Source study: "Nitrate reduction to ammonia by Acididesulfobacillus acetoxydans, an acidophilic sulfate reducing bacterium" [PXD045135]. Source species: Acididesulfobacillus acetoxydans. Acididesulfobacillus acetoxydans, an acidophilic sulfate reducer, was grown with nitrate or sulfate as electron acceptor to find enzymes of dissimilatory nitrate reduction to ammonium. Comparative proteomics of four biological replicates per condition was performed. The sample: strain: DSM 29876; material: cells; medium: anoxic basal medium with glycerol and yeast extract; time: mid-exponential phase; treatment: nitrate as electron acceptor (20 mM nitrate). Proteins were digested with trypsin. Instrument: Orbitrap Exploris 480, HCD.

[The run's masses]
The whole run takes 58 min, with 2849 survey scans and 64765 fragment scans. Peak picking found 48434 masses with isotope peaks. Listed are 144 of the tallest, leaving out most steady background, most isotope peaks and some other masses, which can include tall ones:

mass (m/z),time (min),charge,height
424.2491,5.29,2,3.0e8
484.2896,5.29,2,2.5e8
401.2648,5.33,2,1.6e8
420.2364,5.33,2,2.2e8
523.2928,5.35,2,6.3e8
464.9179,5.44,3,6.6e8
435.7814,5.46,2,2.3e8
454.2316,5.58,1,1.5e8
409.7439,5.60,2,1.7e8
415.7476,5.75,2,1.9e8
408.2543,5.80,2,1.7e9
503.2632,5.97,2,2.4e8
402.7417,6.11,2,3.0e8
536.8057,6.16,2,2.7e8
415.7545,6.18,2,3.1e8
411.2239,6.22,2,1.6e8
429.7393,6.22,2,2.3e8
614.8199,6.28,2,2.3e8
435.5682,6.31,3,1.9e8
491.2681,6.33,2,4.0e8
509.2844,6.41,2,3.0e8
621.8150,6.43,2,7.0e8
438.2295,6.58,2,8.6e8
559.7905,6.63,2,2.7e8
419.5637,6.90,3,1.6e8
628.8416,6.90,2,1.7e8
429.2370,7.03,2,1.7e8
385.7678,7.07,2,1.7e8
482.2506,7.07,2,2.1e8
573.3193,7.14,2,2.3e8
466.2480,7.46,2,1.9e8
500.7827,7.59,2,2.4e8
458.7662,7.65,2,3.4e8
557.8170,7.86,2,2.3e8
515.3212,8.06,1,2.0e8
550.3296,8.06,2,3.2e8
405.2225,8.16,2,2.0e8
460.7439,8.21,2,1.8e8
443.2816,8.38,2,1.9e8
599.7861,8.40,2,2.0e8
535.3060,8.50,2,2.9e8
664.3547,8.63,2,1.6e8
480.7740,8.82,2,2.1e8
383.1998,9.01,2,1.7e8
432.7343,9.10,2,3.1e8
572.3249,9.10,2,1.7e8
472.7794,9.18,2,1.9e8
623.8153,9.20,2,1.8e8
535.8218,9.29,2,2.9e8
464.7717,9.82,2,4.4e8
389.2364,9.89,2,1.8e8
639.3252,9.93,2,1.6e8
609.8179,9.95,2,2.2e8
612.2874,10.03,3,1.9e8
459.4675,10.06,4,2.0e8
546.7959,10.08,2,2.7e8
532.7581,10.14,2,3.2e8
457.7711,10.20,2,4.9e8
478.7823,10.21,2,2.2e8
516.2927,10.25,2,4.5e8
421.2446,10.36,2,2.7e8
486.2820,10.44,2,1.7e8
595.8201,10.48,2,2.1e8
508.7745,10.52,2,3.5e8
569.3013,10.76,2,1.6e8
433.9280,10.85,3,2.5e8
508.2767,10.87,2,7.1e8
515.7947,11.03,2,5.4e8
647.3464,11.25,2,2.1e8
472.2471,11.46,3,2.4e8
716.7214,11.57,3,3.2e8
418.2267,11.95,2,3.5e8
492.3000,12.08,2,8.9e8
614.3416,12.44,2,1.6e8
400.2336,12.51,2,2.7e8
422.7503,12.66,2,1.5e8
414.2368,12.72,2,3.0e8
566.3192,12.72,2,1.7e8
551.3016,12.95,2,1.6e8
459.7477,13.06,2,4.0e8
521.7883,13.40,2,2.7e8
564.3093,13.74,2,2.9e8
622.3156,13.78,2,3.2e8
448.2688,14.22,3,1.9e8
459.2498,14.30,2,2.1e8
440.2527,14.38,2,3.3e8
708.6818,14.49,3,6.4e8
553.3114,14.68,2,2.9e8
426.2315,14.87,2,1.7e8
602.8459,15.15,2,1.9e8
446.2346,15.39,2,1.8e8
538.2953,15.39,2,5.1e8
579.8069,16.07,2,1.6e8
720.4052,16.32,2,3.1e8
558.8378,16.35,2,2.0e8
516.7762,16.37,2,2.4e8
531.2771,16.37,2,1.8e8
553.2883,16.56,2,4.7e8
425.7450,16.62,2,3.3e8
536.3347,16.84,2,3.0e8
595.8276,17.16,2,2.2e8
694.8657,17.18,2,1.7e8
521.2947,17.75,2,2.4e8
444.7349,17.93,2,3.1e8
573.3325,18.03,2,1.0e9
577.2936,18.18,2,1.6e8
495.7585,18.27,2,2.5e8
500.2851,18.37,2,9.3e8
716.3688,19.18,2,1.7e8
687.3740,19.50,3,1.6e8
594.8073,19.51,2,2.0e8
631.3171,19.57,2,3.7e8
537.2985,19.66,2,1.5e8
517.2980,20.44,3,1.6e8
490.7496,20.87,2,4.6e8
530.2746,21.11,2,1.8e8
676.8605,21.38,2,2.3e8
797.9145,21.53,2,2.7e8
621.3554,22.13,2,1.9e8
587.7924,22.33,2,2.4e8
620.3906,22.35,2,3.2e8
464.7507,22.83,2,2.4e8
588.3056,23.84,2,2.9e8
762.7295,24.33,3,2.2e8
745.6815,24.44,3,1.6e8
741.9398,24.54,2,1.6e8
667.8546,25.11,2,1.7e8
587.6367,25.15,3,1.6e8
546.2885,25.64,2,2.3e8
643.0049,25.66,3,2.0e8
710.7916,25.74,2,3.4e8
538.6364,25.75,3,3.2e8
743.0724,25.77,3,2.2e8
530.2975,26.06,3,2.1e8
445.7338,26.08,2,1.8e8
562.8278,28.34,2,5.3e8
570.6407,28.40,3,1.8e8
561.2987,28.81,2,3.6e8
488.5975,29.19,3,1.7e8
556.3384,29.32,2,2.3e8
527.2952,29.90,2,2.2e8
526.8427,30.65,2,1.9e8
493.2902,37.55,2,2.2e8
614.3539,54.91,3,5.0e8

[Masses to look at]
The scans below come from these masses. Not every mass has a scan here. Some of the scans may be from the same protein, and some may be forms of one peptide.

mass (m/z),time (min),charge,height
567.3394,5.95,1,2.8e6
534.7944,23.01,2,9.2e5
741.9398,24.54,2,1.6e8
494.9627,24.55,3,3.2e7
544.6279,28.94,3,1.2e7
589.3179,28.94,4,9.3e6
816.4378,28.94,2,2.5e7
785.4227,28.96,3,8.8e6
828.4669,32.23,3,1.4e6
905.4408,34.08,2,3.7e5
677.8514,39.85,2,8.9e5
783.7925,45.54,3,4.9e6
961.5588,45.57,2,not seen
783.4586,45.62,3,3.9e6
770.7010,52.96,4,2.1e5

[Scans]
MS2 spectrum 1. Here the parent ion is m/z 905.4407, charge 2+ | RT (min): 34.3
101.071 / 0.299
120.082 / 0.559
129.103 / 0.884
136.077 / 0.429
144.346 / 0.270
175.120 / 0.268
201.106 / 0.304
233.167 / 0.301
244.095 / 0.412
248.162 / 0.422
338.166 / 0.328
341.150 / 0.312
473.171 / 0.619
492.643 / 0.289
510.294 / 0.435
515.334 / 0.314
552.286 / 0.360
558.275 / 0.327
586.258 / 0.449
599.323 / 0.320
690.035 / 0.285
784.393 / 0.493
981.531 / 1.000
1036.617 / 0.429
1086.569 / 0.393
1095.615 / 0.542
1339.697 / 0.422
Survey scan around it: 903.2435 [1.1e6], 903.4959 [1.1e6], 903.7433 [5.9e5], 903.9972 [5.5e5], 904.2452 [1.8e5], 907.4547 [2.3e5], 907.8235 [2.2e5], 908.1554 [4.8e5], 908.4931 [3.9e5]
Matched peaks: 248.16 y2 +TK, 510.29 y4 +YV, 981.53 y9, 244.10 b2 +NE, 341.15 b3 +P, 129.10 y1-H2O, 473.17 internal EPMD, 586.26 internal PMDEI, 136.08 immonium Y
Best match: NEPMDEIAEASIYVTK
Conf.: 90%

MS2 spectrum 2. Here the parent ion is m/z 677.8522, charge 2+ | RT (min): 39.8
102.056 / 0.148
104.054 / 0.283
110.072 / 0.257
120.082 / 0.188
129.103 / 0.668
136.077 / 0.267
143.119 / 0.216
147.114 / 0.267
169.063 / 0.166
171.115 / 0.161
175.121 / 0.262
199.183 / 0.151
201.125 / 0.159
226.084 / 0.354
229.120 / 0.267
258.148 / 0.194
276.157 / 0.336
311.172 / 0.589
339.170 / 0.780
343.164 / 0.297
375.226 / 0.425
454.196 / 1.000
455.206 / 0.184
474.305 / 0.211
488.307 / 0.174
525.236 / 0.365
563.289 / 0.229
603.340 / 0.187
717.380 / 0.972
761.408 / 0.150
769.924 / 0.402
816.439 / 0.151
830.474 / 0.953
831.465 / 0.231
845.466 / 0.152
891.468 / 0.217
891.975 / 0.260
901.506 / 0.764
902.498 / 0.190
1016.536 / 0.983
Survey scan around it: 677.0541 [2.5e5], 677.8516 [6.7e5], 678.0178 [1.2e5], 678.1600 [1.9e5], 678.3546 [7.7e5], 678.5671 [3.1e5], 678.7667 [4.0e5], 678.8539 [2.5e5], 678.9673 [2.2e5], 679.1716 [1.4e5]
Matched peaks: 147.11 y1 +K, 276.16 y2 +E, 375.23 y3 +V, 488.31 y4 +L, 603.34 y5 +D, 717.38 y6 +N, 830.47 y7 +L, 901.51 y8 +A, 1016.54 y9 +D, 169.06 b2 +AN[Ammonia-loss], 226.08 b3 +G, 339.17 b4 +L, 454.20 b5 +D, 525.24 b6 +A, 129.10 y1-H2O, 258.15 y2-H2O, 311.17 a4, 143.12 internal GL-CO, 171.12 internal GL, 201.13 internal LD-CO, 229.12 internal LD, 343.16 internal LND, 102.06 immonium E
Best match: AN[Ammonia-loss]GLDALNDLVEK
Conf.: 75%

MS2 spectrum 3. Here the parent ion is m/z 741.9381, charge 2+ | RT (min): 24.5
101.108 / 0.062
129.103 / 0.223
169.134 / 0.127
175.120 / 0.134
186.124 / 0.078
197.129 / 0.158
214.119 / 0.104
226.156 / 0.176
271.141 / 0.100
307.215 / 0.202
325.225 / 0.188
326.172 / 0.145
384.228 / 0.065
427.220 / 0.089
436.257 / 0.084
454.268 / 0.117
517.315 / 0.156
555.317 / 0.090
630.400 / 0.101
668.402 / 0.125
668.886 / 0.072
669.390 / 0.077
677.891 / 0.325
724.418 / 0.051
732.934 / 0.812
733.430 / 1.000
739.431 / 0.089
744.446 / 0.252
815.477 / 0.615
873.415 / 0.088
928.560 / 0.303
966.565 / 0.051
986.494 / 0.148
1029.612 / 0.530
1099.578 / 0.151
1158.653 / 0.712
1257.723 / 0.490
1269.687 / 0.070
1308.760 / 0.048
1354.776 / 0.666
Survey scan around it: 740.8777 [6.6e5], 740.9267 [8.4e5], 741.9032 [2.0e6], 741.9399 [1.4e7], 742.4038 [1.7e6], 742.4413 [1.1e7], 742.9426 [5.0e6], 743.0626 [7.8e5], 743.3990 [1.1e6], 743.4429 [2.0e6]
Matched peaks: 175.12 y1 +R, 517.32 y4 +TQL, 630.40 y5 +L, 744.45 y6 +N, 815.48 y7 +A, 928.56 y8 +L, 1029.61 y9 +T, 1158.65 y10 +E, 1257.72 y11 +V, 1354.78 y12 +P, 677.89 y12 2+, 226.16 b2 +KP, 325.23 b3 +V, 454.27 b4 +E, 555.32 b5 +T, 668.40 b6 +L, 966.57 b9 +ANL, 1308.76 b12 +TQL, 668.89 y12-H2O 2+, 307.22 b3-H2O, 436.26 b4-H2O, 101.11 a1, 732.93 precursor-H2O 2+, 733.43 precursor-NH3 2+, 169.13 internal PV-CO, 197.13 internal PV, 326.17 internal PVE, 427.22 internal PVET, 669.39 y12-H2O 2+ iso1
Best match: KPVETLANLTQLR
Conf.: 99%

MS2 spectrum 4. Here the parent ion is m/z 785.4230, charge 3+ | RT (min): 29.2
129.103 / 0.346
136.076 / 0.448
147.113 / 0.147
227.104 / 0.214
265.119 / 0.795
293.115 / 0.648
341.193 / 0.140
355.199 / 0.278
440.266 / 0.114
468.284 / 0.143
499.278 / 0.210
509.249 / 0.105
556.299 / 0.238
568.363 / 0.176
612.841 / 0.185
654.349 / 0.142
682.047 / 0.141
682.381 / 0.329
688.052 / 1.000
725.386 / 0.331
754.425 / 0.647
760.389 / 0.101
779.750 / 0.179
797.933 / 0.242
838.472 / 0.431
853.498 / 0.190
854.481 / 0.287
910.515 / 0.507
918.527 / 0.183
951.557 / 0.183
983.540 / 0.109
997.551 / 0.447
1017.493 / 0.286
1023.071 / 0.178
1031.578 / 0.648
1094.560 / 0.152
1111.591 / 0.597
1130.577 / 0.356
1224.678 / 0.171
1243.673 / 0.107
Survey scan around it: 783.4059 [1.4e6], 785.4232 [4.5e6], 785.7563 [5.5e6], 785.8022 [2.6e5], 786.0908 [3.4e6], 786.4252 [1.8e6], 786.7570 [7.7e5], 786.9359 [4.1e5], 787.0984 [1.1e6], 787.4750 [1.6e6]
Matched peaks: 147.11 y1 +K, 341.19 y3 +GH, 440.27 y4 +V, 568.36 y5 +K, 754.43 y7 +AD, 853.50 y8 +V, 910.52 y9 +G, 997.55 y10 +S, 499.28 y10 2+, 1111.59 y11 +N, 556.30 y11 2+, 1224.68 y12 +L, 612.84 y12 2+, 797.93 y16 2+, 854.48 y17 2+ +I, 918.53 y18 2+ +K, 1031.58 y20 2+ +PE, 688.05 y20 3+, 293.12 b2 +YE, 760.39 b6, 1017.49 b9 +ADA, 509.25 b9 2+, 1130.58 b10 +L, 1243.67 b11 +L, 129.10 y1-H2O, 1094.56 y11-NH3, 1023.07 y20-NH3 2+, 265.12 a2, 779.75 precursor-NH3 3+, 227.10 internal EP, 355.20 internal PEK, 468.28 internal PEKI, 654.35 internal PEKIAD, 136.08 immonium Y
Best match: YEPEKIADALLNSGVADKVGHK
Conf.: 99%

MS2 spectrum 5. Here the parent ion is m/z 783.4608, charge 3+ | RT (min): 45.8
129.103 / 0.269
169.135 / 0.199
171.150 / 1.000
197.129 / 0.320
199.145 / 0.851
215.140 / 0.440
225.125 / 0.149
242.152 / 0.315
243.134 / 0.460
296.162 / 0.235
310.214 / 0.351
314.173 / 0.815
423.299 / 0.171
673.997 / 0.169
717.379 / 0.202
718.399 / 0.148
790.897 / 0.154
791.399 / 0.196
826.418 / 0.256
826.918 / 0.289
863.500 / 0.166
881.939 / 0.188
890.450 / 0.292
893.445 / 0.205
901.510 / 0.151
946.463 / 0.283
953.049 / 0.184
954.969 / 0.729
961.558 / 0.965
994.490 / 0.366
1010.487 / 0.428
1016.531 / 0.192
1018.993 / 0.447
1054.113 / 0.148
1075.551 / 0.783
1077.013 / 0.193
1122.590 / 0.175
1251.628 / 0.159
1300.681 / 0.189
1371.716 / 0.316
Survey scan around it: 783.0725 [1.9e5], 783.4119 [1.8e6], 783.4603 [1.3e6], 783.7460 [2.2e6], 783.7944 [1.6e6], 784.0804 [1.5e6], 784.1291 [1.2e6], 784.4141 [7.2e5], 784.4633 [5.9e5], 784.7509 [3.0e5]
Matched peaks: 717.38 y6, 901.51 y8 +AL, 1016.53 y9 +D, 1300.68 y12 +NGL, 1371.72 y13 +A, 863.50 y16 2+ +ILK, 961.56 y18 2+ +PV, 243.13 b2 +EL, 314.17 b3 +A, 129.10 y1-H2O, 953.05 y18-NH3 2+, 225.13 b2-H2O, 296.16 b3-H2O, 215.14 a2, 310.21 internal LPV, 423.30 internal LPVI
Best match: ELALPVILKANGLDALNDLVEK
Conf.: 90%
Apparently also in the isolation window: VVLQEQASELEKTAEELFER, charge 3, m/z 783.41; its peaks: 199.15 b2, 893.45 y7, 994.49 y8, 1122.59 y9, 1251.63 y10

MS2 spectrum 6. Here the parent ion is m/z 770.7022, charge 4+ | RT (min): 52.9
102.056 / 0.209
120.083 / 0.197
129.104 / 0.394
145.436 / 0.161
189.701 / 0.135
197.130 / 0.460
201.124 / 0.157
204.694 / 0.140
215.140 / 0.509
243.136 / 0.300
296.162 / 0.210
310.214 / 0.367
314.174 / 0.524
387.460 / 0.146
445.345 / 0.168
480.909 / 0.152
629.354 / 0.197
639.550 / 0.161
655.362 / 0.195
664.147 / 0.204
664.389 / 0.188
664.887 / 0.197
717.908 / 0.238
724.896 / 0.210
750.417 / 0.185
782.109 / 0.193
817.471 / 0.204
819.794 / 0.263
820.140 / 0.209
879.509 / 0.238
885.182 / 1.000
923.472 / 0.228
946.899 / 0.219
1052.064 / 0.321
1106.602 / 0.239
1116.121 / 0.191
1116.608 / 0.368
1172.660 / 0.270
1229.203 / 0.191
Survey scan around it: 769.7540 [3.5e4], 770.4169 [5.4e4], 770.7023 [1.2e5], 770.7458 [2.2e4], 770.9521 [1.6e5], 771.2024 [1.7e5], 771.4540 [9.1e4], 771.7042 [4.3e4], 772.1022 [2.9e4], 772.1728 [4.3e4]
Relative to scan 5, the neutral mass is about 731.42 Da heavier. The peaks in common include that scan's b2 and b3. Shifted by that mass, divided by the ion's charge: scan 5's y16 2+ to 1229.20 (y23 2+ here).
Matched peaks: 750.42 y7, 724.90 y13 2+, 1052.06 y20 2+, 1116.12 y21 2+ +K, 1172.66 y22 2+ +L, 782.11 y22 3+, 1229.20 y23 2+ +I, 819.79 y23 3+, 885.18 y25 3+ +PV, 243.14 b2 +EL, 314.17 b3 +A, 129.10 y1-H2O, 296.16 b3-H2O, 102.06 a1, 215.14 a2, 197.13 internal PV, 310.21 internal LPV
Best match: ELALPVILKANGLDALNDLVEKAQALGYK
Conf.: 90%

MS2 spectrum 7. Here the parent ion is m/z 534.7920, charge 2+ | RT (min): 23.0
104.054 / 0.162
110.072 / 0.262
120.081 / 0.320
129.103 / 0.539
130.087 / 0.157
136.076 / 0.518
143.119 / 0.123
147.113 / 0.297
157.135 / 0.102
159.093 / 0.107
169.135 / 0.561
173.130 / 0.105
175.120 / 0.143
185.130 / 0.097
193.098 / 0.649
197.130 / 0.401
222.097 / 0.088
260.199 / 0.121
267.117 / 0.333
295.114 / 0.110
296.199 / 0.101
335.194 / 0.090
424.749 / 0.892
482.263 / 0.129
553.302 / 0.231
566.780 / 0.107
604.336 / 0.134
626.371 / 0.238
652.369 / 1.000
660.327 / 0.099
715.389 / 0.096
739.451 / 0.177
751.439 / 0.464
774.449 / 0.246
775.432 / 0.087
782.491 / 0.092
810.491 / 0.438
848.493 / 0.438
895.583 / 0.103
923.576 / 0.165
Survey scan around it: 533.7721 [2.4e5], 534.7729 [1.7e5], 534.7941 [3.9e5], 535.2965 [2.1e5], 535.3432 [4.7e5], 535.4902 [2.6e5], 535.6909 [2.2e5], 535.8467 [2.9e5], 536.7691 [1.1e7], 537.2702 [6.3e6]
Matched peaks: 147.11 y1 +K, 335.19 y3 +TS, 482.26 y4 +F, 553.30 y5 +A, 652.37 y6 +V, 751.44 y7 +V, 848.49 y8 +P, 424.75 y8 2+, 129.10 y1-H2O, 130.09 y1-NH3, 193.10 a2, 169.14 internal PV-CO, 197.13 internal PV, 296.20 internal PVV, 120.08 immonium F, 136.08 immonium Y
Best match: GYPVVAFTSK
Conf.: 99%

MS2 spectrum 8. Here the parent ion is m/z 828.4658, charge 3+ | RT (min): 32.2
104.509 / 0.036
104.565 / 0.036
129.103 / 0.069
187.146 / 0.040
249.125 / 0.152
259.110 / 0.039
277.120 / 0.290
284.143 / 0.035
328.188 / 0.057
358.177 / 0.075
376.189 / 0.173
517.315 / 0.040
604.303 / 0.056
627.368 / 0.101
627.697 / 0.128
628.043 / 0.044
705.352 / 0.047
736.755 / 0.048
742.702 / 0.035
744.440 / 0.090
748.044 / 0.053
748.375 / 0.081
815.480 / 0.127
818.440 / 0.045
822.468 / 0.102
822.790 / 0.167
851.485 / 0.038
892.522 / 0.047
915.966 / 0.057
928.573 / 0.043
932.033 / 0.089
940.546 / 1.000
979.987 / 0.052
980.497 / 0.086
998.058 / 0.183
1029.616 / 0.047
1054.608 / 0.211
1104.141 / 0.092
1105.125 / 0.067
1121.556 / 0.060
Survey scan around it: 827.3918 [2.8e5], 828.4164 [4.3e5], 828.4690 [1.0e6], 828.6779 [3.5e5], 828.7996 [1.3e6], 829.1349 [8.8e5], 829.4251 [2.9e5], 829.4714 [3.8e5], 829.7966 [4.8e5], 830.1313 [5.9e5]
Compared with scan 3, this peptide measures about 1000.51 Da heavier. The peaks in common include that scan's y4, y6, y7, y8 and y9.
Matched peaks: 517.32 y4, 744.44 y6 +NL, 815.48 y7 +A, 928.57 y8 +L, 1029.62 y9 +T, 940.55 y17 2+, 998.06 y18 2+ +D, 1054.61 y19 2+ +L, 1104.14 y20 2+ +V, 277.12 b2 +EF, 376.19 b3 +V, 604.30 b5 +LD, 932.03 y17-NH3 2+, 259.11 b2-H2O, 358.18 b3-H2O, 249.13 a2, 822.47 precursor-H2O 3+, 822.79 precursor-NH3 3+, 328.19 internal VLD
Best match: EFVLDPGSRKPVETLANLTQLR
Conf.: 90%

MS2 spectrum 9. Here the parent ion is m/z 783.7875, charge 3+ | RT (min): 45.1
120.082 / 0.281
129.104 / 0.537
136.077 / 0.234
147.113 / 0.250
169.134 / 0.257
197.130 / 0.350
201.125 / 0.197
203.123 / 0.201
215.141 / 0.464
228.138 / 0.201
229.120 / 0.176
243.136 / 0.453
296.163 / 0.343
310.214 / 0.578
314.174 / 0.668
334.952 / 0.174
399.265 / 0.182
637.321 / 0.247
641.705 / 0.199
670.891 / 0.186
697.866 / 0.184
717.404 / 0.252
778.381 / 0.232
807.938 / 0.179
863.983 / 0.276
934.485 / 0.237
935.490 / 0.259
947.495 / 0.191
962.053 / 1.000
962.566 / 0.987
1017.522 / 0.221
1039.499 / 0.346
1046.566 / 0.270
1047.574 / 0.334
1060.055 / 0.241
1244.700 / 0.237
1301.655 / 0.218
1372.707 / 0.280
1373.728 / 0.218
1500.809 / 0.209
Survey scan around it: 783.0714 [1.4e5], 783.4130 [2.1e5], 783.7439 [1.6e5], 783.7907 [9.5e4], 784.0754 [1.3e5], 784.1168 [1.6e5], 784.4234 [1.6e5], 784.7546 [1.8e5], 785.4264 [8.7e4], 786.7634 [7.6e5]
Against scan 5, the neutral mass is about 0.98 Da heavier. Recurring here: scan 5's b2 and b3. Shifted by that mass, divided by the ion's charge: that scan's y9 to 1017.52, y12 to 1301.66, y13 to 1372.71, y16 2+ to 863.98, y18 2+ to 962.05.
Matched peaks: 147.11 y1 +K, 1017.52 y9, 1301.66 y12 +NGL, 1372.71 y13 +A, 1500.81 y14 +K, 863.98 y16 2+ +IL, 962.05 y18 2+ +PV, 243.14 b2 +EL, 314.17 b3 +A, 129.10 y1-H2O, 296.16 b3-H2O, 215.14 a2, 310.21 internal LPV
Best match: ELALPVILKANGLDALN[Deamidated]DLVEK
Conf.: 65%
Other possibilities: ELALPVILKAN[Deamidated]GLDALNDLVEK (prob. 15%)

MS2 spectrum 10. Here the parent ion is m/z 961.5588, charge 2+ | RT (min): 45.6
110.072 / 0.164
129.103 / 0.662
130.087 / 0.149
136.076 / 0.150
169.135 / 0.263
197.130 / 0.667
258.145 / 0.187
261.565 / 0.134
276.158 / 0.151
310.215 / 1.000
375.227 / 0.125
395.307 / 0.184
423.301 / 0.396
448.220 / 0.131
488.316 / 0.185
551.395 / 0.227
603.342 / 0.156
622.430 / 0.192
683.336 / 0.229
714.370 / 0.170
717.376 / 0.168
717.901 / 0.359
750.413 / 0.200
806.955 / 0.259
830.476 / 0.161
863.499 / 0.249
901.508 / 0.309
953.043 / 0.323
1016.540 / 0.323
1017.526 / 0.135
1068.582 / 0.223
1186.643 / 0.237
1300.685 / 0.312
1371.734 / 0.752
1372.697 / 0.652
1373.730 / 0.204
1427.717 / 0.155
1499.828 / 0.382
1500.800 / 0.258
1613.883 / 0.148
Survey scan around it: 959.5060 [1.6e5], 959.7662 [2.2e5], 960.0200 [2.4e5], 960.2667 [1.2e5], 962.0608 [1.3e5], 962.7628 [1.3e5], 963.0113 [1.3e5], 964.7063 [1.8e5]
Compared with scan 5, the neutral mass is about 426.26 Da lighter. Shared peaks include scan 5's y6, y8, y9, y12, y13 and y16 2+.
Matched peaks: 276.16 y2 +EK, 375.23 y3 +V, 488.32 y4 +L, 603.34 y5 +D, 717.38 y6 +N, 830.48 y7 +L, 901.51 y8 +A, 1016.54 y9 +D, 1186.64 y11 +GL, 1300.69 y12 +N, 1371.73 y13 +A, 1499.83 y14 +K, 750.41 y14 2+, 806.96 y15 2+ +L, 863.50 y16 2+ +I, 197.13 b2 +PV, 310.22 b3 +I, 423.30 b4 +L, 551.40 b5 +K, 622.43 b6 +A, 717.90 b14 2+, 129.10 y1-H2O, 130.09 y1-NH3, 258.15 y2-H2O, 169.14 a2, 395.31 a4, 953.04 precursor-NH3 2+
Best match: PVILKANGLDALNDLVEK
Conf.: 99%

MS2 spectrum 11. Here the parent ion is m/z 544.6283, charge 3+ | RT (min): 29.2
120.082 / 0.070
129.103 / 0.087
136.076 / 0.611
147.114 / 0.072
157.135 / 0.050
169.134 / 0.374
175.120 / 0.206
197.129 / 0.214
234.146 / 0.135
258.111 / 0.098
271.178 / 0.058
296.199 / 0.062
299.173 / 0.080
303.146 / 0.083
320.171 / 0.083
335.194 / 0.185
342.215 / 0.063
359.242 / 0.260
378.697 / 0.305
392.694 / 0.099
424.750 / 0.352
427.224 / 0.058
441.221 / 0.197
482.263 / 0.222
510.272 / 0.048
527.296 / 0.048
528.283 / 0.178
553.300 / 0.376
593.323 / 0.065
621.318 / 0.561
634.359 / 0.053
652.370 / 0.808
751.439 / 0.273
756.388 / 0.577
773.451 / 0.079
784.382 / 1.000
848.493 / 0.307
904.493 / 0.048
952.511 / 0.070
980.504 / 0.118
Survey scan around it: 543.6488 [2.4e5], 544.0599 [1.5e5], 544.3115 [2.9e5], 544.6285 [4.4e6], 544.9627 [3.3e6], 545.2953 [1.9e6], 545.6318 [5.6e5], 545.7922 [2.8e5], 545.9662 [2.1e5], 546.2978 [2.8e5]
Relative to scan 7, this peptide measures about 563.29 Da heavier. The peaks in common include scan 7's y1, y3, y4, y5, y6, y7, y8 and y8 2+.
Matched peaks: 147.11 y1 +K, 234.15 y2 +S, 335.19 y3 +T, 482.26 y4 +F, 553.30 y5 +A, 652.37 y6 +V, 751.44 y7 +V, 848.49 y8 +P, 424.75 y8 2+, 320.17 b2 +YR, 621.32 b5 +PFG, 784.38 b6 +Y, 392.69 b6 2+, 441.22 b7 2+ +P, 980.50 b8 +V, 129.10 y1-H2O, 634.36 y6-H2O, 303.15 b2-NH3, 593.32 a5, 756.39 a6, 952.51 a8, 169.13 internal PV-CO, 197.13 internal PV, 296.20 internal PVV, 120.08 immonium F, 136.08 immonium Y
Best match: YRPFGYPVVAFTSK
Conf.: 99%

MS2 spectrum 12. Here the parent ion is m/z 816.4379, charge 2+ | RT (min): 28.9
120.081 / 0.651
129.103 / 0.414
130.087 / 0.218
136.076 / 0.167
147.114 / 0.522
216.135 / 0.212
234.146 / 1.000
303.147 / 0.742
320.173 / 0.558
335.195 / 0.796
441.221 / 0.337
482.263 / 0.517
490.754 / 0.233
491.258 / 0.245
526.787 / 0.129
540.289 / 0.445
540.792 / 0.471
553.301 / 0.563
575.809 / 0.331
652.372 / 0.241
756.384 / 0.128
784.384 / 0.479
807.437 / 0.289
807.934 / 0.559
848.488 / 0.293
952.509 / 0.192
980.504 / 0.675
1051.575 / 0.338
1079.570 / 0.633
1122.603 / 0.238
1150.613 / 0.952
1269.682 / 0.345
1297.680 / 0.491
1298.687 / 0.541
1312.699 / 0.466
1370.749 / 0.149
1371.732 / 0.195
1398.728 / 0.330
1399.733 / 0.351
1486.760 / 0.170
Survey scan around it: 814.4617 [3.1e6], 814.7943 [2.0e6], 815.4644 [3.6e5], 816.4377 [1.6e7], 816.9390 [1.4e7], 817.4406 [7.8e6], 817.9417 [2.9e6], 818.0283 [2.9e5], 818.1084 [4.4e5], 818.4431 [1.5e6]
Same neutral mass as scan 11, in a different charge state and at about the same time. The peaks in common include scan 11's b8, y1, y2, y3, y4, y5, y6 and y8.
Matched peaks: 147.11 y1 +K, 234.15 y2 +S, 335.20 y3 +T, 482.26 y4 +F, 553.30 y5 +A, 652.37 y6 +V, 848.49 y8 +PV, 1312.70 y12, 320.17 b2 +YR, 784.38 b6, 441.22 b7 2+ +P, 980.50 b8 +V, 490.75 b8 2+, 1079.57 b9 +V, 540.29 b9 2+, 1150.61 b10 +A, 575.81 b10 2+, 1297.68 b11 +F, 1398.73 b12 +T, 129.10 y1-H2O, 130.09 y1-NH3, 216.14 y2-H2O, 303.15 b2-NH3, 756.38 a6, 952.51 a8, 1051.58 a9, 1269.68 a11, 807.44 precursor-H2O 2+, 120.08 immonium F, 136.08 immonium Y, 491.26 b8 2+ iso1, 540.79 b9 2+ iso1, 807.93 precursor-H2O 2+ iso1, 1298.69 b11 iso1, 1399.73 b12 iso1
Best match: YRPFGYPVVAFTSK
Conf.: 99%

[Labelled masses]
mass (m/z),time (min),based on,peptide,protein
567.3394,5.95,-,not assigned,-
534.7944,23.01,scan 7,GYPVVAFTSK,"CO dehydrogenase/acetyl-CoA synthase delta subunit, TIM barrel (A0A8S0VXF1)"
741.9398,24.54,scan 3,KPVETLANLTQLR,"CO dehydrogenase/acetyl-CoA synthase delta subunit, TIM barrel (A0A8S0VXF1)"
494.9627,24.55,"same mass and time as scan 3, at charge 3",KPVETLANLTQLR,"CO dehydrogenase/acetyl-CoA synthase delta subunit, TIM barrel (A0A8S0VXF1)"
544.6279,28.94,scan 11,YRPFGYPVVAFTSK,"CO dehydrogenase/acetyl-CoA synthase delta subunit, TIM barrel (A0A8S0VXF1)"
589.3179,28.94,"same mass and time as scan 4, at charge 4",YEPEKIADALLNSGVADKVGHK,"CO dehydrogenase/acetyl-CoA synthase delta subunit, TIM barrel (A0A8S0VXF1)"
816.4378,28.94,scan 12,YRPFGYPVVAFTSK,"CO dehydrogenase/acetyl-CoA synthase delta subunit, TIM barrel (A0A8S0VXF1)"
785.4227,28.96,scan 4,YEPEKIADALLNSGVADKVGHK,"CO dehydrogenase/acetyl-CoA synthase delta subunit, TIM barrel (A0A8S0VXF1)"
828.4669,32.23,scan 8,EFVLDPGSRKPVETLANLTQLR,"CO dehydrogenase/acetyl-CoA synthase delta subunit, TIM barrel (A0A8S0VXF1)"
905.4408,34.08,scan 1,NEPMDEIAEASIYVTK,"CO dehydrogenase/acetyl-CoA synthase delta subunit, TIM barrel (A0A8S0VXF1)"
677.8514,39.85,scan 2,AN[Ammonia-loss]GLDALNDLVEK (uncertain),"CO dehydrogenase/acetyl-CoA synthase delta subunit, TIM barrel (A0A8S0VXF1), if the peptide is right"
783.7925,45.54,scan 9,ELALPVILKANGLDALN[Deamidated]DLVEK (uncertain),"CO dehydrogenase/acetyl-CoA synthase delta subunit, TIM barrel (A0A8S0VXF1), if the peptide is right"
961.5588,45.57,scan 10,PVILKANGLDALNDLVEK,"CO dehydrogenase/acetyl-CoA synthase delta subunit, TIM barrel (A0A8S0VXF1)"
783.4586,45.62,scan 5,ELALPVILKANGLDALNDLVEK,"CO dehydrogenase/acetyl-CoA synthase delta subunit, TIM barrel (A0A8S0VXF1)"
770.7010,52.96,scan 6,ELALPVILKANGLDALNDLVEKAQALGYK,"CO dehydrogenase/acetyl-CoA synthase delta subunit, TIM barrel (A0A8S0VXF1)"

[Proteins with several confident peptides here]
- Scans 1, 3, 4, 5, 6, 7, 8, 10, 11 and 12: 9 peptides of CO dehydrogenase/acetyl-CoA synthase delta subunit, TIM barrel (DEACI_1303, A0A8S0VXF1). These scans cover residues 196-246, 254-283 and 379-400 of its 443 residues. Scans 2 and 9 may belong here too.